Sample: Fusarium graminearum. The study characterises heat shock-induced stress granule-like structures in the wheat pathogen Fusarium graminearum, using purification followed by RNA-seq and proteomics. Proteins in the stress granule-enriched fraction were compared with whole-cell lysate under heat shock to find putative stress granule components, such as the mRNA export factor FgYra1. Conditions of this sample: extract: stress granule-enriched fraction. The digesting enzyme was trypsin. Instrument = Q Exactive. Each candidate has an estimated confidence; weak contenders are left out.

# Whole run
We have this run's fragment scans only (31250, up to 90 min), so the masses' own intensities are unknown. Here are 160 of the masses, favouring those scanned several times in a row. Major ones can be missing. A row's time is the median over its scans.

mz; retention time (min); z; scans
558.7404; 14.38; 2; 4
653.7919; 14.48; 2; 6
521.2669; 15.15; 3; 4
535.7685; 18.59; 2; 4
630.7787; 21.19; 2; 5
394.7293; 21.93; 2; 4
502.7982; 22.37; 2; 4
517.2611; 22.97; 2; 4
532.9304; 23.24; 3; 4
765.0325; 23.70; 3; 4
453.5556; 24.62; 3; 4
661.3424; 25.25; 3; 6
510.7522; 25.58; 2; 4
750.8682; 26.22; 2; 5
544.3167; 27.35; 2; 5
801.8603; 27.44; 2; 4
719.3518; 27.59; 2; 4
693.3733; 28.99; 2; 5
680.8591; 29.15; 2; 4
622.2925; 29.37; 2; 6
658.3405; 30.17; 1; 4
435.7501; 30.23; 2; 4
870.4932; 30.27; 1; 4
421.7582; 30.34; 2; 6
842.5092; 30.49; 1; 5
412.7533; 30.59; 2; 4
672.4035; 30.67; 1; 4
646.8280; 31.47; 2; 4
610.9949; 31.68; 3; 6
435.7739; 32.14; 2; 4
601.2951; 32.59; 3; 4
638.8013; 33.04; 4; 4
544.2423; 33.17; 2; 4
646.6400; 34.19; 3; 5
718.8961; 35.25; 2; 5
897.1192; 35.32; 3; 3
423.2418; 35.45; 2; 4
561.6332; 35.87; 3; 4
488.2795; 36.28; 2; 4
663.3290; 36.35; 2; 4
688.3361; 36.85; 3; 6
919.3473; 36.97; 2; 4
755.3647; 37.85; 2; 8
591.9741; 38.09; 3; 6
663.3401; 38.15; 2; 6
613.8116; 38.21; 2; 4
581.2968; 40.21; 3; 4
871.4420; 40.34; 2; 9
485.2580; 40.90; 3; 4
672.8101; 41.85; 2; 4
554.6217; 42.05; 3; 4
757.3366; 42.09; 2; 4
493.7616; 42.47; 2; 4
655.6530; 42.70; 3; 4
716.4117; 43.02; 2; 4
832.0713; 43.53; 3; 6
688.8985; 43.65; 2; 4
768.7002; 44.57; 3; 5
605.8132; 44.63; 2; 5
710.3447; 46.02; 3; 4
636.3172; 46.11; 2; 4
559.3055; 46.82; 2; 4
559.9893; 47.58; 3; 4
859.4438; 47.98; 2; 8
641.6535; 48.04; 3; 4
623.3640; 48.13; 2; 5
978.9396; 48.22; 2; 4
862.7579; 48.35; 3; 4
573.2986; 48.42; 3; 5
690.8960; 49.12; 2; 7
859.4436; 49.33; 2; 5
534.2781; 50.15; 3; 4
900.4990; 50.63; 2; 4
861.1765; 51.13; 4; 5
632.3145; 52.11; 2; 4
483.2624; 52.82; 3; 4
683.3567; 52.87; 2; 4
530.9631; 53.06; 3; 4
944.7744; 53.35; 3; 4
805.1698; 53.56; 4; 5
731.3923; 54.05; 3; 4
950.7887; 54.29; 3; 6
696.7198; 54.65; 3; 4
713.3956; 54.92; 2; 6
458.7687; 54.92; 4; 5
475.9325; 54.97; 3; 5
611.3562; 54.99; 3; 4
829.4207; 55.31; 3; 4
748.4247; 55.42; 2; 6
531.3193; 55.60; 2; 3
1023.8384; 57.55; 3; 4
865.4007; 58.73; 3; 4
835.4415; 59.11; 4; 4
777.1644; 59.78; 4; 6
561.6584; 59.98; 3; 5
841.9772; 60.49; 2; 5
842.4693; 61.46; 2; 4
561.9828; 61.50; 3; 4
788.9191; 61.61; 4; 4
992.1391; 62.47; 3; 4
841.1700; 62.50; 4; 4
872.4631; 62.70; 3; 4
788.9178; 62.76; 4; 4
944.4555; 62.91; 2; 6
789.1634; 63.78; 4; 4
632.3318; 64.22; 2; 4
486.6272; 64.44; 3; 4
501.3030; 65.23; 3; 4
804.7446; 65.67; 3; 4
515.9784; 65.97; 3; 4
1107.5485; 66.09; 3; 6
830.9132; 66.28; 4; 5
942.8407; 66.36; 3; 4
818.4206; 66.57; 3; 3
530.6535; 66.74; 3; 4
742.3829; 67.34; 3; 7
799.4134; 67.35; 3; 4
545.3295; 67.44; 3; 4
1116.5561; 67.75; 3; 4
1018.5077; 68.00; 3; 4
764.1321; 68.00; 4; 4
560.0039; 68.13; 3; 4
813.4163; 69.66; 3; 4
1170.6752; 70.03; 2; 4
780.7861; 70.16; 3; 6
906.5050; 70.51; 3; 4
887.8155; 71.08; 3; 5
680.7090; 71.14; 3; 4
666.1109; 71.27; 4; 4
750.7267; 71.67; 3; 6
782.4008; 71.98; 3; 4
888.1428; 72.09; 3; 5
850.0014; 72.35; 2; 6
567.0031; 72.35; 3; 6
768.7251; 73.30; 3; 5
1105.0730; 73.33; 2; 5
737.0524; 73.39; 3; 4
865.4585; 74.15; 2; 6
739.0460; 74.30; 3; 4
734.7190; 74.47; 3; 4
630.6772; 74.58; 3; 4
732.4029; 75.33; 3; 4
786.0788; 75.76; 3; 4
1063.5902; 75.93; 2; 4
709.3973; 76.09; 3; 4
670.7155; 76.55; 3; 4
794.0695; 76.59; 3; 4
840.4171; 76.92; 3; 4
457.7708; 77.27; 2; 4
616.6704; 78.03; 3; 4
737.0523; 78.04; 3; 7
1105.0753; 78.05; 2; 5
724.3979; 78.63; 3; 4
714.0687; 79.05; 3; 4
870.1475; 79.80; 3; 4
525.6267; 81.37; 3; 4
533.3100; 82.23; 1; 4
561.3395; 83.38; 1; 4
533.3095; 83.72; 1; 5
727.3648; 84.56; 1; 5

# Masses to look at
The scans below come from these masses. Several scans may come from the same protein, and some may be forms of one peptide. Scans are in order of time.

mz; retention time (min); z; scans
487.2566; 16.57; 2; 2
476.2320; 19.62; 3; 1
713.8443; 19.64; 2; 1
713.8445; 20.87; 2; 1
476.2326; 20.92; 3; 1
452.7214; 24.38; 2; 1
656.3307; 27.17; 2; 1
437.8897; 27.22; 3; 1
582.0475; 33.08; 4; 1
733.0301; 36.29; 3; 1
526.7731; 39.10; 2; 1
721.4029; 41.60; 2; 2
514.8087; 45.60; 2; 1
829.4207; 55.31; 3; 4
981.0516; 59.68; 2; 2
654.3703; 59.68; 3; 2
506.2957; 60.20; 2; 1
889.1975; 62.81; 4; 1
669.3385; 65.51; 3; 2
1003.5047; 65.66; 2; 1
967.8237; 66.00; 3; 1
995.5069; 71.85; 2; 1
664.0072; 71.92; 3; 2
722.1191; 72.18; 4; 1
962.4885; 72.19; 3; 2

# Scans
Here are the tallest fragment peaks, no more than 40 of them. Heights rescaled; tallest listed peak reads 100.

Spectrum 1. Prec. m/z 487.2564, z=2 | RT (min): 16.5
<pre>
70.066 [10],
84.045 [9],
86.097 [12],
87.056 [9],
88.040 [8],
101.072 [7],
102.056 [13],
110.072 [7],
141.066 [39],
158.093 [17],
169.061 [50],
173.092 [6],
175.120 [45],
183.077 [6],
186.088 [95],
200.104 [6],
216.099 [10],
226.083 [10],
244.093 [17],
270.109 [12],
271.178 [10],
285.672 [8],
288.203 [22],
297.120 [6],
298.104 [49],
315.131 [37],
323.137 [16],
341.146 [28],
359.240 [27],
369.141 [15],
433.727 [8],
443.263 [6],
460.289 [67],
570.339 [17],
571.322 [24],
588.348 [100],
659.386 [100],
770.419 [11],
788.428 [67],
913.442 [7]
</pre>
Match: ANEAQTALR (confidence 0.99)
From: Uncharacterized protein (FUG_LOCUS257747, A0A2H3G442, Gibberella zeae)
Explained peaks: y6 659.386 | y5 588.348 | b2 186.088 | y7 788.428 | y4 460.289 | b2-NH3 169.061 | b3-NH3 298.104 | y1 175.120 | b3 315.131 | y3 359.240 | y5-NH3 571.322 | y2 288.203 | internal NE 244.093 | a2 158.093 | y5-H2O 570.339 | b4-NH3 369.141 | immonium E 102.056 | immonium L/I 86.097 | y7-H2O 770.419 | y2-NH3 271.178 | internal NE-H2O 226.083 | internal NE-CO 216.099 | immonium N 87.056 | immonium E-H2O 84.045 | y5-H2O++ 285.672 | immonium Q 101.072 | y4-NH3 443.263 | b3-H2O 297.120 | internal TA 173.092 | internal AQ 200.104

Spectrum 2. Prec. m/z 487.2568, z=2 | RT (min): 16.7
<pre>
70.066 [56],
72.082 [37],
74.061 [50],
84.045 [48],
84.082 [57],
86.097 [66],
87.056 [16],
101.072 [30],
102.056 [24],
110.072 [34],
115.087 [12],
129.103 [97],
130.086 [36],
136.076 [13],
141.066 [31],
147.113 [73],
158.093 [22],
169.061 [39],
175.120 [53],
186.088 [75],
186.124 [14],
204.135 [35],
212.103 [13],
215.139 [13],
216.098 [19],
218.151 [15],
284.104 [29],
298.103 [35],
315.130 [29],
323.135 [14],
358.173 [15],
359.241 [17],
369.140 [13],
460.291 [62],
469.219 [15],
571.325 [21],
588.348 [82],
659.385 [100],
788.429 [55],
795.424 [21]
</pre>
Same precursor as scan 1 and at about the same time. Recurring here: that scan's b2, b3, y1, y3, y4, y5, y6 and y7.
Match: ANEAQTALR (confidence 0.99)
From: Uncharacterized protein (FUG_LOCUS257747, A0A2H3G442, Gibberella zeae)
Explained peaks: y6 659.385 | y5 588.348 | b2 186.088 | immonium L/I 86.097 | y4 460.291 | y7 788.429 | y1 175.120 | immonium T 74.061 | immonium E-H2O 84.045 | b2-NH3 169.061 | b3-NH3 298.103 | immonium Q 101.072 | b3 315.130 | immonium E 102.056 | a2 158.093 | y5-NH3 571.325 | y3 359.241 | immonium N 87.056 | b4-NH3 369.140

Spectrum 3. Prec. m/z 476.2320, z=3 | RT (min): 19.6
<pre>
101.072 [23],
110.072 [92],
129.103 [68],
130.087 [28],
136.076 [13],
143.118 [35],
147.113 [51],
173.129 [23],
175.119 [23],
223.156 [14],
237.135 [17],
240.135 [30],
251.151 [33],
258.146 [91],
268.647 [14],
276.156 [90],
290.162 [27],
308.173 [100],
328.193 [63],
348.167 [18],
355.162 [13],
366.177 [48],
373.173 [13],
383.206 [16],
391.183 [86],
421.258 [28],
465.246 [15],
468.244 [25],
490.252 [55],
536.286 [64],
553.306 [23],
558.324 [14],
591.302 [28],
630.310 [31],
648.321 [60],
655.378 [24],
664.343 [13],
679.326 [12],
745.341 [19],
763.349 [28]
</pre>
Match: AVHLDQDGTVDEK (confidence 0.99)
From: Uncharacterized protein (FUG_LOCUS257747, A0A2H3G442, Gibberella zeae)
Explained peaks: b3 308.173 | immonium H 110.072 | y2-H2O 258.146 | y2 276.156 | y3 391.183 | y1-H2O 129.103 | b5 536.286 | y6 648.321 | y4 490.252 | y1 147.113 | internal HLD 366.177 | a2 143.118 | internal HL 251.151 | y6-H2O 630.310 | y5 591.302 | b4 421.258 | y1-NH3 130.087 | y7 763.349 | b3-H2O 290.162 | immonium Q 101.072 | y7-H2O 745.341 | internal VH 237.135 | internal VHLD 465.246 | b5++ 268.647 | internal HL-CO 223.156 | y3-H2O 373.173 | b6 664.343

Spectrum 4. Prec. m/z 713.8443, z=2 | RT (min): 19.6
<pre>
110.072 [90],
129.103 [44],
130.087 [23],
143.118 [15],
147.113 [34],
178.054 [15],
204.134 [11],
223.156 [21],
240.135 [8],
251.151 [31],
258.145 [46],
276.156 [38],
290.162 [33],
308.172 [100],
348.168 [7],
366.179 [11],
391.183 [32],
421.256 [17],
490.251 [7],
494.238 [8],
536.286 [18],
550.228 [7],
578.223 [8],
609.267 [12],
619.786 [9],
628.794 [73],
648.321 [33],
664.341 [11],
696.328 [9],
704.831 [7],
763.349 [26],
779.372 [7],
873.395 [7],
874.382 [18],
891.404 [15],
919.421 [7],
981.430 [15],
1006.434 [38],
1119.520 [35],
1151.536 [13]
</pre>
The same neutral mass as scan 3, at another charge and at about the same time. Shared peaks include that scan's b5, b6, y1, y2, y3, y4, y6 and y7.
Match: AVHLDQDGTVDEK (confidence 0.99)
From: Uncharacterized protein (FUG_LOCUS257747, A0A2H3G442, Gibberella zeae)
Explained peaks: b3 308.172 | immonium H 110.072 | y11++ 628.794 | y2-H2O 258.145 | y1-H2O 129.103 | y9 1006.434 | y2 276.156 | y10 1119.520 | y1 147.113 | y6 648.321 | b3-H2O 290.162 | y3 391.183 | internal HL 251.151 | y7 763.349 | y1-NH3 130.087 | internal HL-CO 223.156 | b5 536.286 | y8-NH3 874.382 | b4 421.256 | a2 143.118 | y8 891.404 | b11 1151.536 | internal HLD 366.179 | b6 664.341 | y11-H2O++ 619.786 | internal HLDQ 494.238 | y4 490.251 | b9-H2O 919.421 | b7 779.372 | y8-H2O 873.395

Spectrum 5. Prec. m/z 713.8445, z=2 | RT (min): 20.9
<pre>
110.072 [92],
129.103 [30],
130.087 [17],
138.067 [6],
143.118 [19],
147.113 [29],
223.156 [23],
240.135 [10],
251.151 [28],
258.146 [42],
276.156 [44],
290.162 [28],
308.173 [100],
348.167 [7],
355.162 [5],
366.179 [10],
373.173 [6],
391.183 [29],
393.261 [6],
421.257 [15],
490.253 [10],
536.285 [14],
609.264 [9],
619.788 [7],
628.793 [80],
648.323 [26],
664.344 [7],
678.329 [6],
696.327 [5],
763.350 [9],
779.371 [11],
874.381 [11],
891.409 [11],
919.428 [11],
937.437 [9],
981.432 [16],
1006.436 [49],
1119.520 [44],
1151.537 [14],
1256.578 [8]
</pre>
The same neutral mass as scan 3, at another charge. Shared peaks include that scan's b5, b6, y1, y2, y3, y4, y6 and y7.
Match: AVHLDQDGTVDEK (confidence 0.99)
From: Uncharacterized protein (FUG_LOCUS257747, A0A2H3G442, Gibberella zeae)
Explained peaks: b3 308.173 | immonium H 110.072 | y11++ 628.793 | y9 1006.436 | y2 276.156 | y10 1119.520 | y2-H2O 258.146 | y1-H2O 129.103 | y1 147.113 | y3 391.183 | internal HL 251.151 | b3-H2O 290.162 | y6 648.323 | internal HL-CO 223.156 | a2 143.118 | y1-NH3 130.087 | b4 421.257 | b11 1151.537 | b5 536.285 | y8 891.409 | y8-NH3 874.381 | b9-H2O 919.428 | b7 779.371 | y4 490.253 | internal HLD 366.179 | y7 763.350 | b9 937.437 | y11 1256.578 | y11-H2O++ 619.788 | b6 664.344 | a4 393.261 | y3-H2O 373.173 | y12++ 678.329

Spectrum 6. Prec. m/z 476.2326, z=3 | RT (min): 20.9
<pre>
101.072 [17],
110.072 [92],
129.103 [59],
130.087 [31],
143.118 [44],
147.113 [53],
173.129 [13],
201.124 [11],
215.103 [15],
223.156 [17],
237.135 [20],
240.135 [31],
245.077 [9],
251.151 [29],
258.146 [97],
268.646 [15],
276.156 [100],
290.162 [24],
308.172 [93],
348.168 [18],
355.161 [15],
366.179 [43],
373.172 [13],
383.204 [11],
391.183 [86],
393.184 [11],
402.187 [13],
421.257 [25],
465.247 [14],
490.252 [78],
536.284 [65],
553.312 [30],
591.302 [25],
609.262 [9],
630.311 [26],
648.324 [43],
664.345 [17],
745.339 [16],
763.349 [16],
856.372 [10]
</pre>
The same neutral mass as scan 5, in a different charge state and at about the same time. Recurring here: scan 5's b5, b6, y1, y2, y3, y4, y6 and y7.
Match: AVHLDQDGTVDEK (confidence 0.99)
From: Uncharacterized protein (FUG_LOCUS257747, A0A2H3G442, Gibberella zeae)
Explained peaks: y2 276.156 | y2-H2O 258.146 | b3 308.172 | immonium H 110.072 | y3 391.183 | y4 490.252 | b5 536.284 | y1-H2O 129.103 | y1 147.113 | a2 143.118 | y6 648.324 | internal HLD 366.179 | y1-NH3 130.087 | internal HL 251.151 | y6-H2O 630.311 | y5 591.302 | b4 421.257 | b3-H2O 290.162 | internal VH 237.135 | immonium Q 101.072 | internal HL-CO 223.156 | b6 664.345 | y7 763.349 | y7-H2O 745.339 | b5++ 268.646 | internal VD 215.103 | internal VHLD 465.247 | internal TV-CO 173.129 | y3-H2O 373.172 | internal TV 201.124 | internal DE 245.077

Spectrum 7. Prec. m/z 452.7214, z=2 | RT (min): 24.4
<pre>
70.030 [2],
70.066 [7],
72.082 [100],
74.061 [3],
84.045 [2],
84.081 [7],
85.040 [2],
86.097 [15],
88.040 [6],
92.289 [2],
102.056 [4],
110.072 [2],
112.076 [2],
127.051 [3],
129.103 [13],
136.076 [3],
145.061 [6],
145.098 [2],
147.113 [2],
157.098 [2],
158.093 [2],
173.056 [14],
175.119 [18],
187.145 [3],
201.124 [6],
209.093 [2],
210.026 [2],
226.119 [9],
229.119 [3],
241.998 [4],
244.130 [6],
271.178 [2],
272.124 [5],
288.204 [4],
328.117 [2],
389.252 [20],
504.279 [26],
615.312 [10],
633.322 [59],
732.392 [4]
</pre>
Match: DGVEDTLR (confidence 0.99)
From: Deoxyhypusine hydroxylase (LIA1, Q4HZ35, Gibberella zeae)
Explained peaks: immonium V 72.082 | y5 633.322 | y4 504.279 | y3 389.252 | y1 175.119 | immonium L/I 86.097 | b2 173.056 | internal GV-CO 129.103 | y5-H2O 615.312 | a1 88.040 | a2 145.061 | a3 244.130 | internal VE-CO 201.124 | b3 272.124 | y6 732.392 | immonium E 102.056 | y2 288.204 | immonium T 74.061 | internal VE 229.119 | y1-NH3 158.093 | y2-NH3 271.178 | immonium E-H2O 84.045 | internal GV 157.098

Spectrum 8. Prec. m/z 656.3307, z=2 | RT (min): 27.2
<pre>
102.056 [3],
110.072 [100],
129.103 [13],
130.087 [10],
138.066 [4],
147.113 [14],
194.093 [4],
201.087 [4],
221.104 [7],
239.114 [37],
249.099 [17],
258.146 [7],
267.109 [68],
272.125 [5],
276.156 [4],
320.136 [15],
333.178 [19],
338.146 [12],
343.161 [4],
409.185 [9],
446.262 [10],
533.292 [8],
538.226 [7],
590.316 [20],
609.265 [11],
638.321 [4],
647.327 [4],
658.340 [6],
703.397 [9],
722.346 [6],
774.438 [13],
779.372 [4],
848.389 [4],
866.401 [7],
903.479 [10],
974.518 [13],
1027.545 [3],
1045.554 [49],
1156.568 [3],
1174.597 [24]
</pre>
Match: HEAAEALGSLGEK (confidence 0.99)
From: Deoxyhypusine hydroxylase (LIA1, Q4HZ35, Gibberella zeae)
Explained peaks: immonium H 110.072 | b2 267.109 | y11 1045.554 | a2 239.114 | y12 1174.597 | y6 590.316 | y3 333.178 | b2-H2O 249.099 | b3-H2O 320.136 | y1 147.113 | y8 774.438 | y10 974.518 | y1-H2O 129.103 | b3 338.146 | b6 609.265 | y1-NH3 130.087 | y4 446.262 | y9 903.479 | y7 703.397 | b4 409.185 | y5 533.292 | y2-H2O 258.146 | b5 538.226 | b9 866.401 | b7 722.346 | internal EAA 272.125 | b9-H2O 848.389 | internal AAEA 343.161 | precursor-H2O++ 647.327 | y2 276.156 | b8 779.372 | internal EA 201.087 | immonium E 102.056 | y11-H2O 1027.545

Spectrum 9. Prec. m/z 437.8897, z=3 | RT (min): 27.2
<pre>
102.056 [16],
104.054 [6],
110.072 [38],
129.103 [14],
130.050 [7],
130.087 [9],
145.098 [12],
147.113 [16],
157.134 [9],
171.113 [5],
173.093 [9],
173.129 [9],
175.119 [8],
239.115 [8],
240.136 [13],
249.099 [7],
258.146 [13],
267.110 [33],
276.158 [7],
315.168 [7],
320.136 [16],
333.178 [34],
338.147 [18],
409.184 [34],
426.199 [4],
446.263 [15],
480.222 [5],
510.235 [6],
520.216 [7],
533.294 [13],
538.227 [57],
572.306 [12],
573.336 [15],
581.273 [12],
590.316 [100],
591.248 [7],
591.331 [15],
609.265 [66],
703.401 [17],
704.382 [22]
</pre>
Same neutral mass as scan 8, in a different charge state and at about the same time. The peaks in common include that scan's b6, y1, y2, y3, y4, y5, y6 and y7.
Match: HEAAEALGSLGEK (confidence 0.99)
From: Deoxyhypusine hydroxylase (LIA1, Q4HZ35, Gibberella zeae)
Explained peaks: y6 590.316 | b6 609.265 | b5 538.227 | immonium H 110.072 | y3 333.178 | b4 409.184 | b2 267.110 | b3 338.147 | y7 703.401 | y1 147.113 | immonium E 102.056 | b3-H2O 320.136 | y4 446.263 | y1-H2O 129.103 | y5 533.294 | y2-H2O 258.146 | a6 581.273 | y6-H2O 572.306 | y1-NH3 130.087 | a2 239.115 | b2-H2O 249.099 | b5-H2O 520.216 | y3-H2O 315.168 | b6-H2O 591.248 | y2 276.158 | a5 510.235 | internal LG 171.113

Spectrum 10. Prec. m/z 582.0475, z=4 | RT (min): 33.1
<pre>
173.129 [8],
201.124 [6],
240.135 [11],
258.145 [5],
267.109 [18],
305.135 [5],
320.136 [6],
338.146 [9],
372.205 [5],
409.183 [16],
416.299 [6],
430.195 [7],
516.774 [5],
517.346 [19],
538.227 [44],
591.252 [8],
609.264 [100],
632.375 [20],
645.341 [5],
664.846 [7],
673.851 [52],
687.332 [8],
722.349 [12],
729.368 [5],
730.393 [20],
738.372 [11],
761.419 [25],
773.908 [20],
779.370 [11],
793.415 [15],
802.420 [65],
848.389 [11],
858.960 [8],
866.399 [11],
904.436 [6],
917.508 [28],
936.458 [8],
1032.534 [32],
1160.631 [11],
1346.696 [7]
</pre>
Against scan 9, the neutral mass is about 1013.51 Da heavier. Recurring here: that scan's b2, b3, b4, b5 and b6. Shifted by that mass: that scan's y1 to 1160.631 (y10 here), y3 to 1346.696 (y12 here).
Match: HEAAEALGSLGEKDGVEDTLRK (confidence 0.99)
From: Deoxyhypusine hydroxylase (LIA1, Q4HZ35, Gibberella zeae)
Explained peaks: b6 609.264 | y15++ 802.420 | y12++ 673.851 | b5 538.227 | y9 1032.534 | y8 917.508 | y6 761.419 | y5 632.375 | y13++ 730.393 | y14++ 773.908 | y4 517.346 | b2 267.109 | b4 409.183 | y15-H2O++ 793.415 | b7 722.349 | b9-H2O 848.389 | b8 779.370 | b9 866.399 | y10 1160.631 | internal EK-H2O 240.135 | b3 338.146 | y16++ 858.960 | internal SL-CO 173.129 | b6-H2O 591.252 | y12 1346.696 | y12-H2O++ 664.846 | internal GEKD 430.195 | b3-H2O 320.136 | internal SL 201.124 | y3 416.299 | y9++ 516.774 | internal EK 258.145 | b6++ 305.135 | y6-H2O++ 372.205 | y11++ 645.341

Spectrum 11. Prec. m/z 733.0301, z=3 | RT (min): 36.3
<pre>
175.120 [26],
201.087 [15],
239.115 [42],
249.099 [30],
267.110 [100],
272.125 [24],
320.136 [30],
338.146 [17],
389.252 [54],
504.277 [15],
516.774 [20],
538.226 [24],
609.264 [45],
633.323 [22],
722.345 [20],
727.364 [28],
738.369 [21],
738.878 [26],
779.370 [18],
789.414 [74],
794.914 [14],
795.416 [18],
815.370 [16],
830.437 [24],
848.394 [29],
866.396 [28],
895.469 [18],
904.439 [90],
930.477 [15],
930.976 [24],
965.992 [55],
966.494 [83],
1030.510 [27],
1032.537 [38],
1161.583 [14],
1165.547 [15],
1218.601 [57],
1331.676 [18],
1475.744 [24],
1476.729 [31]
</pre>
Compared with scan 10, this peptide measures about 128.09 Da lighter. Recurring here: that scan's b2, b3, b5, b6, b7, b8 and b9. Moved by the same mass: that scan's y4 to 389.252 (y3 here), y5 to 504.277 (y4 here), y6 to 633.323 (y5 here), y8 to 789.414 (y7 here), y9 to 904.439 (y8 here).
Match: HEAAEALGSLGEKDGVEDTLR (confidence 0.99)
From: Deoxyhypusine hydroxylase (LIA1, Q4HZ35, Gibberella zeae)
Explained peaks: b2 267.110 | y8 904.439 | y19++ isotope 966.494 | y7 789.414 | y11 1218.601 | y19++ 965.992 | y3 389.252 | b6 609.264 | a2 239.115 | y9 1032.537 | b3-H2O 320.136 | b2-H2O 249.099 | b9-H2O 848.394 | precursor-NH3+++ 727.364 | b9 866.396 | y20++ 1030.510 | y1 175.120 | y14 1475.744 | b5 538.226 | internal EAA 272.125 | y18++ isotope 930.976 | y16++ 830.437 | y5 633.323 | y14++ 738.369 | b7 722.345 | y9++ 516.774 | y15++ isotope 795.416 | y12 1331.676 | b8 779.370 | b3 338.146 | internal EA 201.087 | y18++ 930.477 | b12 1165.547 | y4 504.277 | y10 1161.583 | y15++ 794.914

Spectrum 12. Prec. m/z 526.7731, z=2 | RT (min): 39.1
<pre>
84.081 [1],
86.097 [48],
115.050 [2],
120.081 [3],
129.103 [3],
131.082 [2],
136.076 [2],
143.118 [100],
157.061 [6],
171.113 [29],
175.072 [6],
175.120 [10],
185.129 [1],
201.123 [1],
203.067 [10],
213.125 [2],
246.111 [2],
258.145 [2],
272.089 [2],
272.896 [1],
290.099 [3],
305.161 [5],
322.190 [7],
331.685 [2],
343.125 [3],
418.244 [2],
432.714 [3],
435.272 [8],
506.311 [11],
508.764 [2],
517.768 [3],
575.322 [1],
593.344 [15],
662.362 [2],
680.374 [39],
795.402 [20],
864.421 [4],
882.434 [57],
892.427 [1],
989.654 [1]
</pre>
Match: GLSDSSALFR (confidence 0.99)
From: Deoxyhypusine hydroxylase (LIA1, Q4HZ35, Gibberella zeae)
Explained peaks: a2 143.118 | y8 882.434 | immonium L/I 86.097 | y6 680.374 | b2 171.113 | y7 795.402 | y5 593.344 | y4 506.311 | internal SD 203.067 | y1 175.120 | y3 435.272 | y2 322.190 | internal SS-H2O 157.061 | internal SS 175.072 | y2-NH3 305.161 | y8-H2O 864.421 | precursor-H2O++ 517.768 | internal SDS 290.099 | immonium F 120.081 | y8-H2O++ 432.714 | y6-H2O 662.362 | internal SDS-H2O 272.089 | b3 258.145 | y3-NH3 418.244 | y6-H2O++ 331.685 | internal SSA 246.111 | internal LS 201.123 | internal AL 185.129

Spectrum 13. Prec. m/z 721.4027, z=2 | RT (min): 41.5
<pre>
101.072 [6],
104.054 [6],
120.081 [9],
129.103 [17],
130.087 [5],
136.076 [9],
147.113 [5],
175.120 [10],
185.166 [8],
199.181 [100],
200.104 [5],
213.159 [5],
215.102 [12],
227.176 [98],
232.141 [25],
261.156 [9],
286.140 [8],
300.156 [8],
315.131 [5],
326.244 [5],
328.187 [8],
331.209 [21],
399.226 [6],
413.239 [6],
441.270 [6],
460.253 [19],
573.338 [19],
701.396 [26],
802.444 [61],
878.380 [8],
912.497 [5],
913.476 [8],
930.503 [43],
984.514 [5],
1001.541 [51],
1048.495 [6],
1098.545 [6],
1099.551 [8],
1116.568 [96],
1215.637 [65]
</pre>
Match: LLVDAQTQLEVGR (confidence 0.99)
From: Uncharacterized protein (FUG_LOCUS257747, A0A2H3G442, Gibberella zeae)
Explained peaks: a2 199.181 | b2 227.176 | y10 1116.568 | y11 1215.637 | y7 802.444 | y9 1001.541 | y8 930.503 | y6 701.396 | y2 232.141 | y3 331.209 | y5 573.338 | y4 460.253 | internal VD 215.102 | y1 175.120 | y10-NH3 1099.551 | y8-NH3 913.476 | internal LV-CO 185.166 | internal VDA 286.140 | internal LVD 328.187 | internal LVDA 399.226 | immonium Q 101.072 | b4 441.270 | b3 326.244 | y8-H2O 912.497 | internal DAQ 315.131 | y9-NH3 984.514 | internal LV 213.159 | internal AQ 200.104

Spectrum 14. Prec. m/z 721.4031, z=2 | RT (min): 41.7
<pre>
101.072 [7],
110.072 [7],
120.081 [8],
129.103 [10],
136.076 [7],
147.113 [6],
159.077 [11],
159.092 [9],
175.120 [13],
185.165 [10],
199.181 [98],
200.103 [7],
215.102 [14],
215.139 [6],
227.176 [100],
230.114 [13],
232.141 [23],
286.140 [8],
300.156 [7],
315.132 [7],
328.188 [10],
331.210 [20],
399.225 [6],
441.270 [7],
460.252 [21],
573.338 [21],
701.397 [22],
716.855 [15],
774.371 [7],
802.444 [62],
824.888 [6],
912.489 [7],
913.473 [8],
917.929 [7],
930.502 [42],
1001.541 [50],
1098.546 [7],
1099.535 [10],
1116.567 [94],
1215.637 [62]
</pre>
Same precursor as scan 13 and at about the same time. The peaks in common include scan 13's y4, y5, y6, y7, y8, y9, y10 and y11.
Match: LLVDAQTQLEVGR (confidence 0.99)
From: Uncharacterized protein (FUG_LOCUS257747, A0A2H3G442, Gibberella zeae)
Explained peaks: b2 227.176 | a2 199.181 | y10 1116.567 | y7 802.444 | y11 1215.637 | y9 1001.541 | y8 930.502 | y2 232.141 | y6 701.397 | y4 460.252 | y5 573.338 | y3 331.210 | internal VD 215.102 | y1 175.120 | internal QT 230.114 | y10-NH3 1099.535 | internal LVD 328.188 | y8-NH3 913.473 | internal VDA 286.140 | internal AQ 200.103 | immonium Q 101.072 | internal DAQ 315.132 | b4 441.270 | y8-H2O 912.489 | internal LVDA 399.225

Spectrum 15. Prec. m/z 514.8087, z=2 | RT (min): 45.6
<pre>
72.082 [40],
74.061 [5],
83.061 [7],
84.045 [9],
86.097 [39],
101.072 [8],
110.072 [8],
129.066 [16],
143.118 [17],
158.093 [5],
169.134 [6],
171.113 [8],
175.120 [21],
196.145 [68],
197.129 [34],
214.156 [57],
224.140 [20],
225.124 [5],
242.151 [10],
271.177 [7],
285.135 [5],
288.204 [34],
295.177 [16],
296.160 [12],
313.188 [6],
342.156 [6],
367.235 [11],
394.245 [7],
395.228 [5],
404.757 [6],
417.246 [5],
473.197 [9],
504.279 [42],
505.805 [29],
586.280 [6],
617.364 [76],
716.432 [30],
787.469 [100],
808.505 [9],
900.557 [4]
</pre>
Match: QIAVLSELR (confidence 0.99)
From: Uncharacterized protein (FUG_LOCUS257747, A0A2H3G442, Gibberella zeae)
Explained peaks: y7 787.469 | y5 617.364 | a2 214.156 | y4 504.279 | immonium V 72.082 | immonium L/I 86.097 | y2 288.204 | y6 716.432 | precursor-H2O++ 505.805 | y1 175.120 | b2-H2O 224.140 | internal AV-CO 143.118 | b3-H2O 295.177 | b3-NH3 296.160 | b2 242.151 | immonium E-H2O 84.045 | a1 101.072 | internal AV 171.113 | y2-NH3 271.177 | b4-H2O 394.245 | b3 313.188 | b2-NH3 225.124 | b4-NH3 395.228 | y3 417.246 | y1-NH3 158.093 | y8 900.557

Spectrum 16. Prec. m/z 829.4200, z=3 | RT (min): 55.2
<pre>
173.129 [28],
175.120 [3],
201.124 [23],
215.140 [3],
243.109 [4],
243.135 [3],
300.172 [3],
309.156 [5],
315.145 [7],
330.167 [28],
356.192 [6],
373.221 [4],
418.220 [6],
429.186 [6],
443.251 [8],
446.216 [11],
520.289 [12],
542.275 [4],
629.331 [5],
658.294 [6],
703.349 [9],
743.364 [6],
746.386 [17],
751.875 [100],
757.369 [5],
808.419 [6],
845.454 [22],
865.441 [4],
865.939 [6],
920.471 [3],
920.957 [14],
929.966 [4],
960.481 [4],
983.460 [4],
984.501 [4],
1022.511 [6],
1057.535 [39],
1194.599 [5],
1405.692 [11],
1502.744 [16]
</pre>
Match: SLELWQNLPPNHPDVPEFPTR (confidence 0.99)
From: Uncharacterized protein (FUG_LOCUS257747, A0A2H3G442, Gibberella zeae)
Explained peaks: y13++ 751.875 | y9 1057.535 | a2 173.129 | b3 330.167 | b2 201.124 | y7 845.454 | y6 746.386 | y13 1502.744 | y16-NH3++ 920.957 | y4 520.289 | internal PPNH 446.216 | y12 1405.692 | y12++ 703.349 | b4 443.251 | internal WQ 315.145 | y13-NH3++ 743.364 | y14++ 808.419 | y17++ 1022.511 | y3-NH3 356.192 | internal PPNHPD 658.294 | y15++ isotope 865.939 | internal WQN 429.186 | internal PPN 309.156 | y10 1194.599 | b5 629.331 | y3 373.221 | y15++ 865.441 | internal LWQN 542.275 | y8 960.481 | internal QN 243.109 | internal LE-CO 215.140 | internal LW 300.172 | internal LE 243.135 | y16-H2O++ 920.471 | y1 175.120

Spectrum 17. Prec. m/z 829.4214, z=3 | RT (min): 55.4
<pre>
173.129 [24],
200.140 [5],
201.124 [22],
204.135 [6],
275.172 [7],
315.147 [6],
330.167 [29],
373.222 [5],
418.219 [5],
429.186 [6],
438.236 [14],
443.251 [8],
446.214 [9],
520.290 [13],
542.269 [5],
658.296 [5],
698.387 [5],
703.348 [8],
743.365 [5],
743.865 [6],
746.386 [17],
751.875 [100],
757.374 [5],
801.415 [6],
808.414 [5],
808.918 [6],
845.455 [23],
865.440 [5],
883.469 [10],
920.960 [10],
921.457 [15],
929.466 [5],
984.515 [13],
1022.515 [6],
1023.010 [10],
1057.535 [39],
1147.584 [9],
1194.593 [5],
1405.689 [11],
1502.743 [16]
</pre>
Same precursor as scan 16 and at about the same time. Recurring here: that scan's y10, y12, y12++, y13, y13++, y14++, y15++ and y17++.
Match: SLELWQNLPPNHPDVPEFPTR (confidence 0.99)
From: Uncharacterized protein (FUG_LOCUS257747, A0A2H3G442, Gibberella zeae)
Explained peaks: y13++ 751.875 | y9 1057.535 | b3 330.167 | a2 173.129 | y7 845.455 | b2 201.124 | y6 746.386 | y13 1502.743 | y16-NH3++ isotope 921.457 | b8 984.515 | y4 520.290 | y12 1405.689 | y16-NH3++ 920.960 | y17++ isotope 1023.010 | internal PPNH 446.214 | y12++ 703.348 | b4 443.251 | y13-NH3++ isotope 743.865 | internal WQ 315.147 | y17++ 1022.515 | y14++ isotope 808.918 | internal WQN 429.186 | y15++ 865.440 | y14++ 808.414 | y10 1194.593 | y13-NH3++ 743.365 | y16++ 929.466 | y3 373.222 | internal PPNHPD 658.296

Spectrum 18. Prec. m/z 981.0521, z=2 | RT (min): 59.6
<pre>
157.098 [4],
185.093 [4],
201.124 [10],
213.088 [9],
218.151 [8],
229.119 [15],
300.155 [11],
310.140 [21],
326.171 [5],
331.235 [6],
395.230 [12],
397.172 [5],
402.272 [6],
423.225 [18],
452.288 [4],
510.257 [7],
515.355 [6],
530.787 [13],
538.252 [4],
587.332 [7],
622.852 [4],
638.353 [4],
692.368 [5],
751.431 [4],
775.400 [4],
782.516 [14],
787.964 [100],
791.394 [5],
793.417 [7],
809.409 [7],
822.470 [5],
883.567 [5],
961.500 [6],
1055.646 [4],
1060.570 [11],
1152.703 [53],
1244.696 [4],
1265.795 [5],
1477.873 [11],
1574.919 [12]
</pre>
Match: DLASPPDLPTATPAVLALAK (confidence 0.99)
From: Deoxyhypusine hydroxylase (LIA1, Q4HZ35, Gibberella zeae)
Explained peaks: y16++ 787.964 | y12 1152.703 | internal PPD 310.140 | internal PPDL 423.225 | b2 229.119 | y8 782.516 | y16 1574.919 | y15 1477.873 | b3 300.155 | a2 201.124 | internal PD 213.088 | y2 218.151 | b8 809.409 | y4 402.272 | y5 515.355 | y3 331.235 | y9 883.567 | y13 1265.795 | internal PDL 326.171 | b8-H2O 791.394 | internal SPPD 397.172 | y17-H2O++ 822.470 | y11 1055.646 | internal SP-CO 157.098 | internal SP 185.093 | internal PAVLA 452.288

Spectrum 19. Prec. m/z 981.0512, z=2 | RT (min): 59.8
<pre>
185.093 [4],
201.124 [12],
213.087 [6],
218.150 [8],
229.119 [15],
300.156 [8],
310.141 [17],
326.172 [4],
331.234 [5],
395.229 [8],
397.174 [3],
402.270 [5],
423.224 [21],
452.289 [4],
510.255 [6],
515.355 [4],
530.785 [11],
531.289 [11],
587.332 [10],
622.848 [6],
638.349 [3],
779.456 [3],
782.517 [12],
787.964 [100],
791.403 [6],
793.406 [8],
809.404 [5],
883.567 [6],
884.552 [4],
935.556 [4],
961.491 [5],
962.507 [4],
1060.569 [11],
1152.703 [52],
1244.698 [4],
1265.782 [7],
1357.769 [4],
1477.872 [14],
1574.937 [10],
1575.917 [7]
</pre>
The same precursor as scan 18 and at about the same time. Recurring here: that scan's y5, y8, y9, y12, y13, y15, y16 and y16++.
Match: DLASPPDLPTATPAVLALAK (confidence 0.99)
From: Deoxyhypusine hydroxylase (LIA1, Q4HZ35, Gibberella zeae)
Explained peaks: y16++ 787.964 | y12 1152.703 | internal PPDL 423.224 | internal PPD 310.141 | b2 229.119 | y15 1477.872 | y8 782.517 | a2 201.124 | y16 1574.937 | b3 300.156 | y2 218.150 | y13 1265.782 | internal PD 213.087 | y9 883.567 | b8-H2O 791.403 | b8 809.404 | y3 331.234 | y4 402.270 | internal PDL 326.172 | internal SP 185.093 | y5 515.355 | internal PAVLA 452.289 | internal SPPD 397.174 | y16-NH3++ 779.456

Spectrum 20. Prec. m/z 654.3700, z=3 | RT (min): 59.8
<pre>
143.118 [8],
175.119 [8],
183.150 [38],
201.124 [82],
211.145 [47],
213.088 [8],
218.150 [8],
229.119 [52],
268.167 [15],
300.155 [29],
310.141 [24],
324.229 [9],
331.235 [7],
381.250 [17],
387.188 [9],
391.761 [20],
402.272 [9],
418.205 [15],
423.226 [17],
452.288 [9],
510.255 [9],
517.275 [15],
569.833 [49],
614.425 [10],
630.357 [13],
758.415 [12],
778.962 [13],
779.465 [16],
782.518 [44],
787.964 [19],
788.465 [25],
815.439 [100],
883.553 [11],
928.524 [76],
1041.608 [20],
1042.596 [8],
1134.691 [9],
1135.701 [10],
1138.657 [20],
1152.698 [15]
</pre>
Same neutral mass as scan 19, at another charge and at about the same time. The peaks in common include scan 19's b2, b3, y2, y3, y4, y8, y12 and y16++.
Match: DLASPPDLPTATPAVLALAK (confidence 0.99)
From: Deoxyhypusine hydroxylase (LIA1, Q4HZ35, Gibberella zeae)
Explained peaks: a2 201.124 | b2 229.119 | y8 782.518 | b3 300.155 | y16++ isotope 788.465 | internal PPD 310.141 | y8++ 391.761 | y16++ 787.964 | internal PPDL 423.226 | y16-H2O++ isotope 779.465 | y12 1152.698 | y16-H2O++ 778.962 | y12-H2O isotope 1135.701 | y6 614.425 | internal PAVLA 452.288 | y12-H2O 1134.691 | b4 387.188 | y4 402.272 | y2 218.150 | y3 331.235
Probable second peptide in the scan: GIPLIGQLVAGDR, 2+, precursor 654.88. Ions: y1 175.119 | b3 268.167 | b4 381.250 | y4 418.205 | y5 517.275 | y6 630.357 | y7 758.415 | y8 815.439 | y9 928.524 | y10 1041.608 | y11 1138.657

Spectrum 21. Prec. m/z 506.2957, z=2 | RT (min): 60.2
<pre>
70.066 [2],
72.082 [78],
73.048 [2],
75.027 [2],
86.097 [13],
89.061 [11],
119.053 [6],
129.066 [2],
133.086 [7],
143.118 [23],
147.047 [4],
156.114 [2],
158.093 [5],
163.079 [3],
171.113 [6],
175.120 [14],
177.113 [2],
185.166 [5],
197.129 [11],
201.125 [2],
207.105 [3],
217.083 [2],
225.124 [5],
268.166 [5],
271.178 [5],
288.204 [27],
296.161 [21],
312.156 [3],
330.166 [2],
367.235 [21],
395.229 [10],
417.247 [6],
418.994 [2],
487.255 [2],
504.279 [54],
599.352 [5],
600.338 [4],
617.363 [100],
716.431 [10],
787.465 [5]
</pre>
Compared with scan 15, this peptide measures about 17.03 Da lighter. Shared peaks include scan 15's y1, y2, y3, y4, y5, y6 and y7. Moved by the same mass: that scan's b2 to 225.124, b3 to 296.161.
Match: (pyro)-QIAVLSELR (confidence 0.99)
From: Uncharacterized protein (FUG_LOCUS257747, A0A2H3G442, Gibberella zeae)
Explained peaks: y5 617.363 | immonium V 72.082 | y4 504.279 | y2 288.204 | internal AV-CO 143.118 | b3 296.161 | a4 367.235 | y1 175.120 | immonium L/I 86.097 | a2 197.129 | y6 716.431 | b4 395.229 | y3 417.247 | internal AV 171.113 | y2-NH3 271.178 | y7 787.465 | y5-H2O 599.352 | a3 268.166 | b2 225.124 | y1-NH3 158.093 | y5-NH3 600.338 | internal LSE-H2O 312.156 | internal LSE 330.166 | internal SE 217.083 | internal LS 201.125 | y4-NH3 487.255

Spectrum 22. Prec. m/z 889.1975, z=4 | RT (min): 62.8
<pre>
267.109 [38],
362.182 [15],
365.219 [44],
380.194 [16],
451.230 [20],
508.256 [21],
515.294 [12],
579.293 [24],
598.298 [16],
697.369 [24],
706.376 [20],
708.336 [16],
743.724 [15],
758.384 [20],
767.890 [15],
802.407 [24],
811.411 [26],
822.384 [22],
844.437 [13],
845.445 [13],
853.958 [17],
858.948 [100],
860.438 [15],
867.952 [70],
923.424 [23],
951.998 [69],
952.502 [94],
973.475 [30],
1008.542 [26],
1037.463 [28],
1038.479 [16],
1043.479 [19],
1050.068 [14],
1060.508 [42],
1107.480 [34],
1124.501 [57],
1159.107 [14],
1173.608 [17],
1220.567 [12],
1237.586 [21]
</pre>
Match: HEIAFVFGQLSHPASIPALTEALSNTNEASM(ox)VR (confidence 0.99)
From: Deoxyhypusine hydroxylase (LIA1, Q4HZ35, Gibberella zeae)
Explained peaks: b16-H2O++ 858.948 | b18++ isotope 952.502 | b16++ 867.952 | b18++ 951.998 | y10 1124.501 | y10-CH4SO 1060.508 | b2 267.109 | y10-NH3 1107.480 | y9-CH4SO 973.475 | y9 1037.463 | b15++ 811.411 | b19++ 1008.542 | b6 697.369 | b15-H2O++ 802.407 | y5 579.293 | y8 923.424 | y7 822.384 | y11 1237.586 | y4 508.256 | b20+++ 706.376 | y7-CH4SO 758.384 | b4 451.230 | b3 380.194 | y6 708.336 | b5 598.298 | b14++ 767.890 | b3-H2O 362.182 | b20-H2O++ 1050.068 | b22++ 1159.107 | b7 isotope 845.445 | b7 844.437 | y11-NH3 1220.567 | y5-CH4SO 515.294

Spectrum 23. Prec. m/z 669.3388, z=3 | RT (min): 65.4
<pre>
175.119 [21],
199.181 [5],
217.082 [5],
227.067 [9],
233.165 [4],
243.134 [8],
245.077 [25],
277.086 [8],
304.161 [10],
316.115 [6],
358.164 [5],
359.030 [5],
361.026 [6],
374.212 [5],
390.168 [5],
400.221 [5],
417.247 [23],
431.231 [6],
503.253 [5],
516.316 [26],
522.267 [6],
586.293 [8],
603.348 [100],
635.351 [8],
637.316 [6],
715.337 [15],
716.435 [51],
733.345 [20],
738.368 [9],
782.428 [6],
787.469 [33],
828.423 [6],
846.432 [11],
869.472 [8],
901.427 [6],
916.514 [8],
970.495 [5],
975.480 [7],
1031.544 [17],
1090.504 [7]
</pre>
Match: LLM(ox)ETELEDEALSVLER (confidence 0.99)
From: Uncharacterized protein (FUG_LOCUS257747, A0A2H3G442, Gibberella zeae)
Explained peaks: y5 603.348 | y6 716.435 | y7 787.469 | y4 516.316 | internal ED 245.077 | y3 417.247 | y1 175.119 | b6 733.345 | y9 1031.544 | b6-H2O 715.337 | b7 846.432 | y2 304.161 | internal ED-H2O 227.067 | internal M(ox)E 277.086 | y8 916.514 | b5-H2O 586.293 | internal EL 243.134 | b9 1090.504 | b8 975.480 | b7-CH4SO 782.428 | b7-H2O 828.423 | internal DEA 316.115 | b4 503.253 | internal LM(ox)E 390.168 | a2 199.181 | y3-NH3 400.221 | b3 374.212 | internal LED 358.164 | internal ED-CO 217.082

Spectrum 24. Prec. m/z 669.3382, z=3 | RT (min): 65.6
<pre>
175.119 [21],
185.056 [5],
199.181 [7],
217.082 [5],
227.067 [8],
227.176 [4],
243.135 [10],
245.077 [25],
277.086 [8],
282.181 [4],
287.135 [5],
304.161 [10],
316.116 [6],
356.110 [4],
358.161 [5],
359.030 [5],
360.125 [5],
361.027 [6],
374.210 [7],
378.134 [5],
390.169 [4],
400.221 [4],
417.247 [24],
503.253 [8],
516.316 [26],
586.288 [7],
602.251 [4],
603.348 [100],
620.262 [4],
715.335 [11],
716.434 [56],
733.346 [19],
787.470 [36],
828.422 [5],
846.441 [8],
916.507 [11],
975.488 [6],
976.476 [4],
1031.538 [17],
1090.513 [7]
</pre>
Same precursor as scan 23 and at about the same time. The peaks in common include scan 23's y2, y3, y4, y5, y6, y7, y8 and y9.
Match: LLM(ox)ETELEDEALSVLER (confidence 0.99)
From: Uncharacterized protein (FUG_LOCUS257747, A0A2H3G442, Gibberella zeae)
Explained peaks: y5 603.348 | y6 716.434 | y7 787.470 | y4 516.316 | internal ED 245.077 | y3 417.247 | y1 175.119 | b6 733.346 | y9 1031.538 | b6-H2O 715.335 | y8 916.507 | internal EL 243.135 | y2 304.161 | internal M(ox)E 277.086 | internal ED-H2O 227.067 | b7 846.441 | b4 503.253 | b9 1090.513 | b5-H2O 586.288 | b3 374.210 | a2 199.181 | internal DEA 316.116 | b7-H2O 828.422 | y2-NH3 287.135 | internal ED-CO 217.082 | internal LED 358.161 | internal M(ox)ET-H2O 360.125 | internal M(ox)ET 378.134 | b2 227.176 | y3-NH3 400.221 | internal LM(ox)E 390.169

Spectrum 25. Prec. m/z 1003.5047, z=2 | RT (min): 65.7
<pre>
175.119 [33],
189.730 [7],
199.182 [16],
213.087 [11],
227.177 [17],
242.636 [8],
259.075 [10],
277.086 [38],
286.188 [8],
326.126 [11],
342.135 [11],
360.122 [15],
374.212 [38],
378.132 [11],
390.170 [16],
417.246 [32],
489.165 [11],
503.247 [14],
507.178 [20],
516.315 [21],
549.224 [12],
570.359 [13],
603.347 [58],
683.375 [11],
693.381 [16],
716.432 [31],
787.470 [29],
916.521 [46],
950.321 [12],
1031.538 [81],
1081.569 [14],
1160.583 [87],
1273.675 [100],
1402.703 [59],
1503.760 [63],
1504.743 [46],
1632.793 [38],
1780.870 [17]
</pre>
The same neutral mass as scan 23, at another charge and at about the same time. The peaks in common include that scan's y1, y3, y4, y5, y6, y7, y8 and y9.
Match: LLM(ox)ETELEDEALSVLER (confidence 0.99)
From: Uncharacterized protein (FUG_LOCUS257747, A0A2H3G442, Gibberella zeae)
Explained peaks: y11 1273.675 | y10 1160.583 | y9 1031.538 | y13 1503.760 | y12 1402.703 | y5 603.347 | y8 916.521 | internal M(ox)E 277.086 | y14 1632.793 | b3 374.212 | y1 175.119 | y3 417.246 | y6 716.432 | y7 787.470 | y4 516.315 | internal M(ox)ETE 507.178 | b2 227.177 | internal LM(ox)E 390.170 | a2 199.182 | internal M(ox)ET-H2O 360.122 | internal M(ox)ET 378.132 | internal M(ox)E-H2O 259.075

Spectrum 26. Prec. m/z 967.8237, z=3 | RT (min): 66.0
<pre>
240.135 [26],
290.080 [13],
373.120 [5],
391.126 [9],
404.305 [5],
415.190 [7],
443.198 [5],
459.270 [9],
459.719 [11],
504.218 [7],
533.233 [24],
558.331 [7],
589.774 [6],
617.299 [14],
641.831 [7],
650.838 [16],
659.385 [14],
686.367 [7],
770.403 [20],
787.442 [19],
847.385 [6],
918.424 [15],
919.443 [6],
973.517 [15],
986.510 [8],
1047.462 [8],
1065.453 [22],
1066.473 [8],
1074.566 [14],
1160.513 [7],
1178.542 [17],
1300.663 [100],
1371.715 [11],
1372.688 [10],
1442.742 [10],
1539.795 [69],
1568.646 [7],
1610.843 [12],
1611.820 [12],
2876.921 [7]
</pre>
Match: C(cam)ETLITEAM(ox)LLAPAAPETWQTVANVR (confidence 0.99)
From: Uncharacterized protein (FUG_LOCUS257747, A0A2H3G442, Gibberella zeae)
Explained peaks: y11 1300.663 | y14 1539.795 | internal APA 240.135 | b9 1065.453 | y14++ 770.403 | y7 787.442 | b10 1178.542 | y11++ 650.838 | y8 973.517 | b8 918.424 | y9 1074.566 | y6 659.385 | b5 617.299 | b2 290.080 | y15 1610.843 | y12 1371.715 | y13 1442.742 | b3 391.126 | y4 459.270 | b9-H2O 1047.462 | b4 504.218 | y5 558.331 | y11-H2O++ 641.831 | y12++ 686.367 | b10-H2O 1160.513 | b7 847.385 | b3-H2O 373.120

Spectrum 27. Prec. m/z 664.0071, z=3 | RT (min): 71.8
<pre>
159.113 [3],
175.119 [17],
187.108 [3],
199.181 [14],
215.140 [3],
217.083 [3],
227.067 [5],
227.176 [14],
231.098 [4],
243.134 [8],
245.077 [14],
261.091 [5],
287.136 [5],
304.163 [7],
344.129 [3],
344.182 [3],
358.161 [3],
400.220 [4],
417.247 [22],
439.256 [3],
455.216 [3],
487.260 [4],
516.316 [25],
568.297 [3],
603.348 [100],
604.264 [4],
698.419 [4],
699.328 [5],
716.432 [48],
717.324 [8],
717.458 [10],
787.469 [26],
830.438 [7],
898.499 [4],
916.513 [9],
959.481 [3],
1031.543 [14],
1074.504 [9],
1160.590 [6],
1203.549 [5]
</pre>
Compared with scan 24, the neutral mass is about 15.99 Da lighter. Recurring here: that scan's y2, y3, y4, y5, y6, y7, y8 and y9. Moved by the same mass: that scan's b4 to 487.260, b7 to 830.438, b9 to 1074.504.
Match: LLMETELEDEALSVLER (confidence 0.99)
From: Uncharacterized protein (FUG_LOCUS257747, A0A2H3G442, Gibberella zeae)
Explained peaks: y5 603.348 | y6 716.432 | y7 787.469 | y4 516.316 | y3 417.247 | y1 175.119 | internal ED 245.077 | b2 227.176 | y9 1031.543 | a2 199.181 | y8 916.513 | b9 1074.504 | internal EL 243.134 | y2 304.163 | b7 830.438 | y10 1160.590 | internal ME 261.091 | y2-NH3 287.136 | b10 1203.549 | internal ED-H2O 227.067 | y6-H2O 698.419 | y3-NH3 400.220 | internal ET 231.098 | y8-H2O 898.499 | b4 487.260 | b8 959.481 | internal LED 358.161 | internal SV 187.108 | internal ED-CO 217.083 | internal TEL 344.182 | internal SV-CO 159.113 | internal EL-CO 215.140

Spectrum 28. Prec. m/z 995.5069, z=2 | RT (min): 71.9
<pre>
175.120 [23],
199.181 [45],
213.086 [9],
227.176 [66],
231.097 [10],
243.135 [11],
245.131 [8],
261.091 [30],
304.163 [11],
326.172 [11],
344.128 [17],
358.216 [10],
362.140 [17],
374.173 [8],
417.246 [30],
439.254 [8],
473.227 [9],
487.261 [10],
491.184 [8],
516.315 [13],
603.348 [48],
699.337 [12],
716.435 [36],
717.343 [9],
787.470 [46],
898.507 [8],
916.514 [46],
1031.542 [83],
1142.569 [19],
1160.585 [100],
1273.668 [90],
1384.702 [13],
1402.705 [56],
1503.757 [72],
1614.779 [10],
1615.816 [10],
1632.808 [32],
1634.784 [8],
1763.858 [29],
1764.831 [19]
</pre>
The same neutral mass as scan 27, at another charge and at about the same time. Shared peaks include scan 27's y3, y4, y5, y6, y7, y8, y9 and y10.
Match: LLMETELEDEALSVLER (confidence 0.99)
From: Uncharacterized protein (FUG_LOCUS257747, A0A2H3G442, Gibberella zeae)
Explained peaks: y10 1160.585 | y11 1273.668 | y9 1031.542 | y13 1503.757 | b2 227.176 | y12 1402.705 | y5 603.348 | y7 787.470 | y8 916.514 | a2 199.181 | y6 716.435 | y14 1632.808 | y3 417.246 | internal ME 261.091 | y15 1763.858 | y1 175.120 | y10-H2O 1142.569 | internal MET 362.140 | internal MET-H2O 344.128 | y4 516.315 | y12-H2O 1384.702 | b6-H2O 699.337 | y2 304.163 | internal EL 243.135 | b3 358.216 | y14-H2O 1614.779 | b4 487.261 | internal ET 231.097 | internal ETEL 473.227 | internal ET-H2O 213.086 | y8-H2O 898.507 | internal LM 245.131 | internal LME 374.173 | internal METE 491.184

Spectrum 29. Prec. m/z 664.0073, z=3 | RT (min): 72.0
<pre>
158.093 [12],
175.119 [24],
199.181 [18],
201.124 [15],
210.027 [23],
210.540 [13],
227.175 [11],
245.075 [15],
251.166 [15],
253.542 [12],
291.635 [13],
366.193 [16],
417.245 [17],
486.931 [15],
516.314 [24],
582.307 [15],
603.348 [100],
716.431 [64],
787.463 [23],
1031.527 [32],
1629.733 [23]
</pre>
Same precursor as scan 27 and at about the same time. Recurring here: that scan's b2, y1, y3, y4, y5, y6, y7 and y9.
Match: LLMETELEDEALSVLER (confidence 0.99)
From: Uncharacterized protein (FUG_LOCUS257747, A0A2H3G442, Gibberella zeae)
Explained peaks: y5 603.348 | y6 716.431 | y9 1031.527 | y1 175.119 | y4 516.314 | y7 787.463 | a2 199.181 | y3 417.245 | internal ED 245.075 | internal LS 201.124 | y1-NH3 158.093 | b2 227.175

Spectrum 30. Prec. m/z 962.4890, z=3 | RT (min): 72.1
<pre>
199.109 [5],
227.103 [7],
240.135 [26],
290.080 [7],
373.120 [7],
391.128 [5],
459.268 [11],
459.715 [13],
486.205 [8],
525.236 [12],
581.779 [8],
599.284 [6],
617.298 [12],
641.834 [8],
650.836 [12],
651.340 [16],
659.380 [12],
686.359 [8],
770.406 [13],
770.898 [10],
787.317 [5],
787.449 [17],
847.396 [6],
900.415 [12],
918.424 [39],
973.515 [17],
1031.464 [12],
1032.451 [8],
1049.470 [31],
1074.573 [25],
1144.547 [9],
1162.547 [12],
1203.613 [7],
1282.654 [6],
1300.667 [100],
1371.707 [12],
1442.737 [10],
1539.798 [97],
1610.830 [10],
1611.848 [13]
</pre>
Relative to scan 26, the neutral mass is about 16.00 Da lighter. Recurring here: that scan's y11, y11++, y12, y12++, y13, y14, y14++ and y15. Moved by the same mass: that scan's b9 to 1049.470, b10 to 1162.547.
Match: C(cam)ETLITEAMLLAPAAPETWQTVANVR (confidence 0.99)
From: Uncharacterized protein (FUG_LOCUS257747, A0A2H3G442, Gibberella zeae)
Explained peaks: y11 1300.667 | y14 1539.798 | b8 918.424 | b9 1049.470 | internal APA 240.135 | y9 1074.573 | y8 973.515 | y7 787.449 | y11++ isotope 651.340 | y14++ 770.406 | b9-H2O 1031.464 | y12 1371.707 | y11++ 650.836 | b10 1162.547 | y6 659.380 | b8-H2O 900.415 | b5 617.298 | y4 459.268 | y13 1442.737 | y15 1610.830 | b10-H2O 1144.547 | b4-H2O 486.205 | y11-H2O++ 641.834 | y12++ 686.359 | y10 1203.613 | b3-H2O 373.120 | b2 290.080 | internal PE 227.103 | b7 847.396 | b5-H2O 599.284 | y11-H2O 1282.654 | b3 391.128 | internal PE-CO 199.109

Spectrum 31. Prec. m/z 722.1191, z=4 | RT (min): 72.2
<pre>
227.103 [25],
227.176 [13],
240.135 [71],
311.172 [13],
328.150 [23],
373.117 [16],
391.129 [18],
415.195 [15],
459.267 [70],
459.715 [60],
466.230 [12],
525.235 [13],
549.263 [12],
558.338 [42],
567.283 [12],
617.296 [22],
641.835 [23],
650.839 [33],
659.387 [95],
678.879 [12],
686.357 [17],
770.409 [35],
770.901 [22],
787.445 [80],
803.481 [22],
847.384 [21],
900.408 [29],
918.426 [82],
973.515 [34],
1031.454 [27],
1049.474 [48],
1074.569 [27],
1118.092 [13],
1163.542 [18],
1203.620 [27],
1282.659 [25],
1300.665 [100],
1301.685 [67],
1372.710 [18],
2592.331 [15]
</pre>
Same neutral mass as scan 30, in a different charge state and at about the same time. The peaks in common include scan 30's y7, y8, y9, y10, y11, y11++, y12++ and y14++.
Match: C(cam)ETLITEAMLLAPAAPETWQTVANVR (confidence 0.99)
From: Uncharacterized protein (FUG_LOCUS257747, A0A2H3G442, Gibberella zeae)
Explained peaks: y11 1300.665 | y6 659.387 | b8 918.426 | y7 787.445 | internal APA 240.135 | y4 459.267 | b9 1049.474 | y5 558.338 | y14++ 770.409 | y8 973.515 | y11++ 650.839 | b8-H2O 900.408 | b9-H2O 1031.454 | y9 1074.569 | y10 1203.620 | internal PE 227.103 | y11-H2O 1282.659 | internal PET 328.150 | y11-H2O++ 641.835 | b5 617.296 | b7 847.384 | b3 391.129 | y12++ 686.357 | b3-H2O 373.117 | internal APAA 311.172 | internal LI 227.176 | internal PAAPE 466.230 | internal PAAPET 567.283

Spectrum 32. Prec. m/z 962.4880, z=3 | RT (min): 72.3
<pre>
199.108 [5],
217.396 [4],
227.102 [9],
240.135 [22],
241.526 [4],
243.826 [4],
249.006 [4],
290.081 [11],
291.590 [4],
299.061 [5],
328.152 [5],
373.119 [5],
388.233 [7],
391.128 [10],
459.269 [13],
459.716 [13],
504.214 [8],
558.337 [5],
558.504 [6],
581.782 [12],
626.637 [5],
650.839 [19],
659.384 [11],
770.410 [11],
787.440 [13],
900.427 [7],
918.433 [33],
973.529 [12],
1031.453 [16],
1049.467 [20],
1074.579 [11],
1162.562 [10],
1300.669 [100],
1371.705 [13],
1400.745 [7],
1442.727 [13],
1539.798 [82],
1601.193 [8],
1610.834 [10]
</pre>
Same precursor as scan 30 and at about the same time. The peaks in common include scan 30's y9, y11, y11++, y12, y13, y14, y14++ and y15.
Match: C(cam)ETLITEAMLLAPAAPETWQTVANVR (confidence 0.99)
From: Uncharacterized protein (FUG_LOCUS257747, A0A2H3G442, Gibberella zeae)
Explained peaks: y11 1300.669 | y14 1539.798 | b8 918.433 | internal APA 240.135 | b9 1049.467 | y11++ 650.839 | b9-H2O 1031.453 | y7 787.440 | y12 1371.705 | y13 1442.727 | y4 459.269 | y8 973.529 | y14++ 770.410 | b2 290.081 | y9 1074.579 | y6 659.384 | b10 1162.562 | b3 391.128 | y15 1610.834 | internal PE 227.102 | b4 504.214 | y3 388.233 | b8-H2O 900.427 | b3-H2O 373.119 | internal PET 328.152 | y5 558.337 | internal PE-CO 199.108

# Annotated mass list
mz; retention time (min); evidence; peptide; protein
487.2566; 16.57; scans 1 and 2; ANEAQTALR; Uncharacterized protein (A0A2H3G442)
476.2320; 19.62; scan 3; AVHLDQDGTVDEK; Uncharacterized protein (A0A2H3G442)
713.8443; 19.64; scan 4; AVHLDQDGTVDEK; Uncharacterized protein (A0A2H3G442)
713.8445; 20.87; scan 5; AVHLDQDGTVDEK; Uncharacterized protein (A0A2H3G442)
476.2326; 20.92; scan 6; AVHLDQDGTVDEK; Uncharacterized protein (A0A2H3G442)
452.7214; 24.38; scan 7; DGVEDTLR; LIA1
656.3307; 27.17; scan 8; HEAAEALGSLGEK; LIA1
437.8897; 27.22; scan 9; HEAAEALGSLGEK; LIA1
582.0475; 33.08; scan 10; HEAAEALGSLGEKDGVEDTLRK; LIA1
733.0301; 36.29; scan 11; HEAAEALGSLGEKDGVEDTLR; LIA1
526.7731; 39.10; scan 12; GLSDSSALFR; LIA1
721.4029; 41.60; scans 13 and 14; LLVDAQTQLEVGR; Uncharacterized protein (A0A2H3G442)
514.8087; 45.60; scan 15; QIAVLSELR; Uncharacterized protein (A0A2H3G442)
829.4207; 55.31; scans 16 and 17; SLELWQNLPPNHPDVPEFPTR; Uncharacterized protein (A0A2H3G442)
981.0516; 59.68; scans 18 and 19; DLASPPDLPTATPAVLALAK; LIA1
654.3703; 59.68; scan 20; DLASPPDLPTATPAVLALAK; LIA1
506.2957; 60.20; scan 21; (pyro)-QIAVLSELR; Uncharacterized protein (A0A2H3G442)
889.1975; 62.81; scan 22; HEIAFVFGQLSHPASIPALTEALSNTNEASM(ox)VR; LIA1
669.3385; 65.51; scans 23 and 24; LLM(ox)ETELEDEALSVLER; Uncharacterized protein (A0A2H3G442)
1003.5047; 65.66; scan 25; LLM(ox)ETELEDEALSVLER; Uncharacterized protein (A0A2H3G442)
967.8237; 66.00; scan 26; C(cam)ETLITEAM(ox)LLAPAAPETWQTVANVR; Uncharacterized protein (A0A2H3G442)
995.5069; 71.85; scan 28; LLMETELEDEALSVLER; Uncharacterized protein (A0A2H3G442)
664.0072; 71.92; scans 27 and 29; LLMETELEDEALSVLER; Uncharacterized protein (A0A2H3G442)
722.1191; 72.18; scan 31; C(cam)ETLITEAMLLAPAAPETWQTVANVR; Uncharacterized protein (A0A2H3G442)
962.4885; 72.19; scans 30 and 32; C(cam)ETLITEAMLLAPAAPETWQTVANVR; Uncharacterized protein (A0A2H3G442)

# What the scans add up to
- Scans 1, 2, 3, 4, 5, 6, 13, 14, 15, 16, 17, 21, 23, 24, 25, 26, 27, 28, 29, 30, 31 and 32: 7 peptides of Uncharacterized protein (FUG_LOCUS257747, A0A2H3G442, Gibberella zeae). These scans cover residues 18-30, 79-91, 127-135, 177-202, 208-216, 218-238 and 244-260 of its 375 residues.
- Scans 7, 8, 9, 10, 11, 12, 18, 19, 20 and 22: 7 peptides of Deoxyhypusine hydroxylase (LIA1, Q4HZ35, Gibberella zeae). These scans cover residues 212-296 of its 337 residues.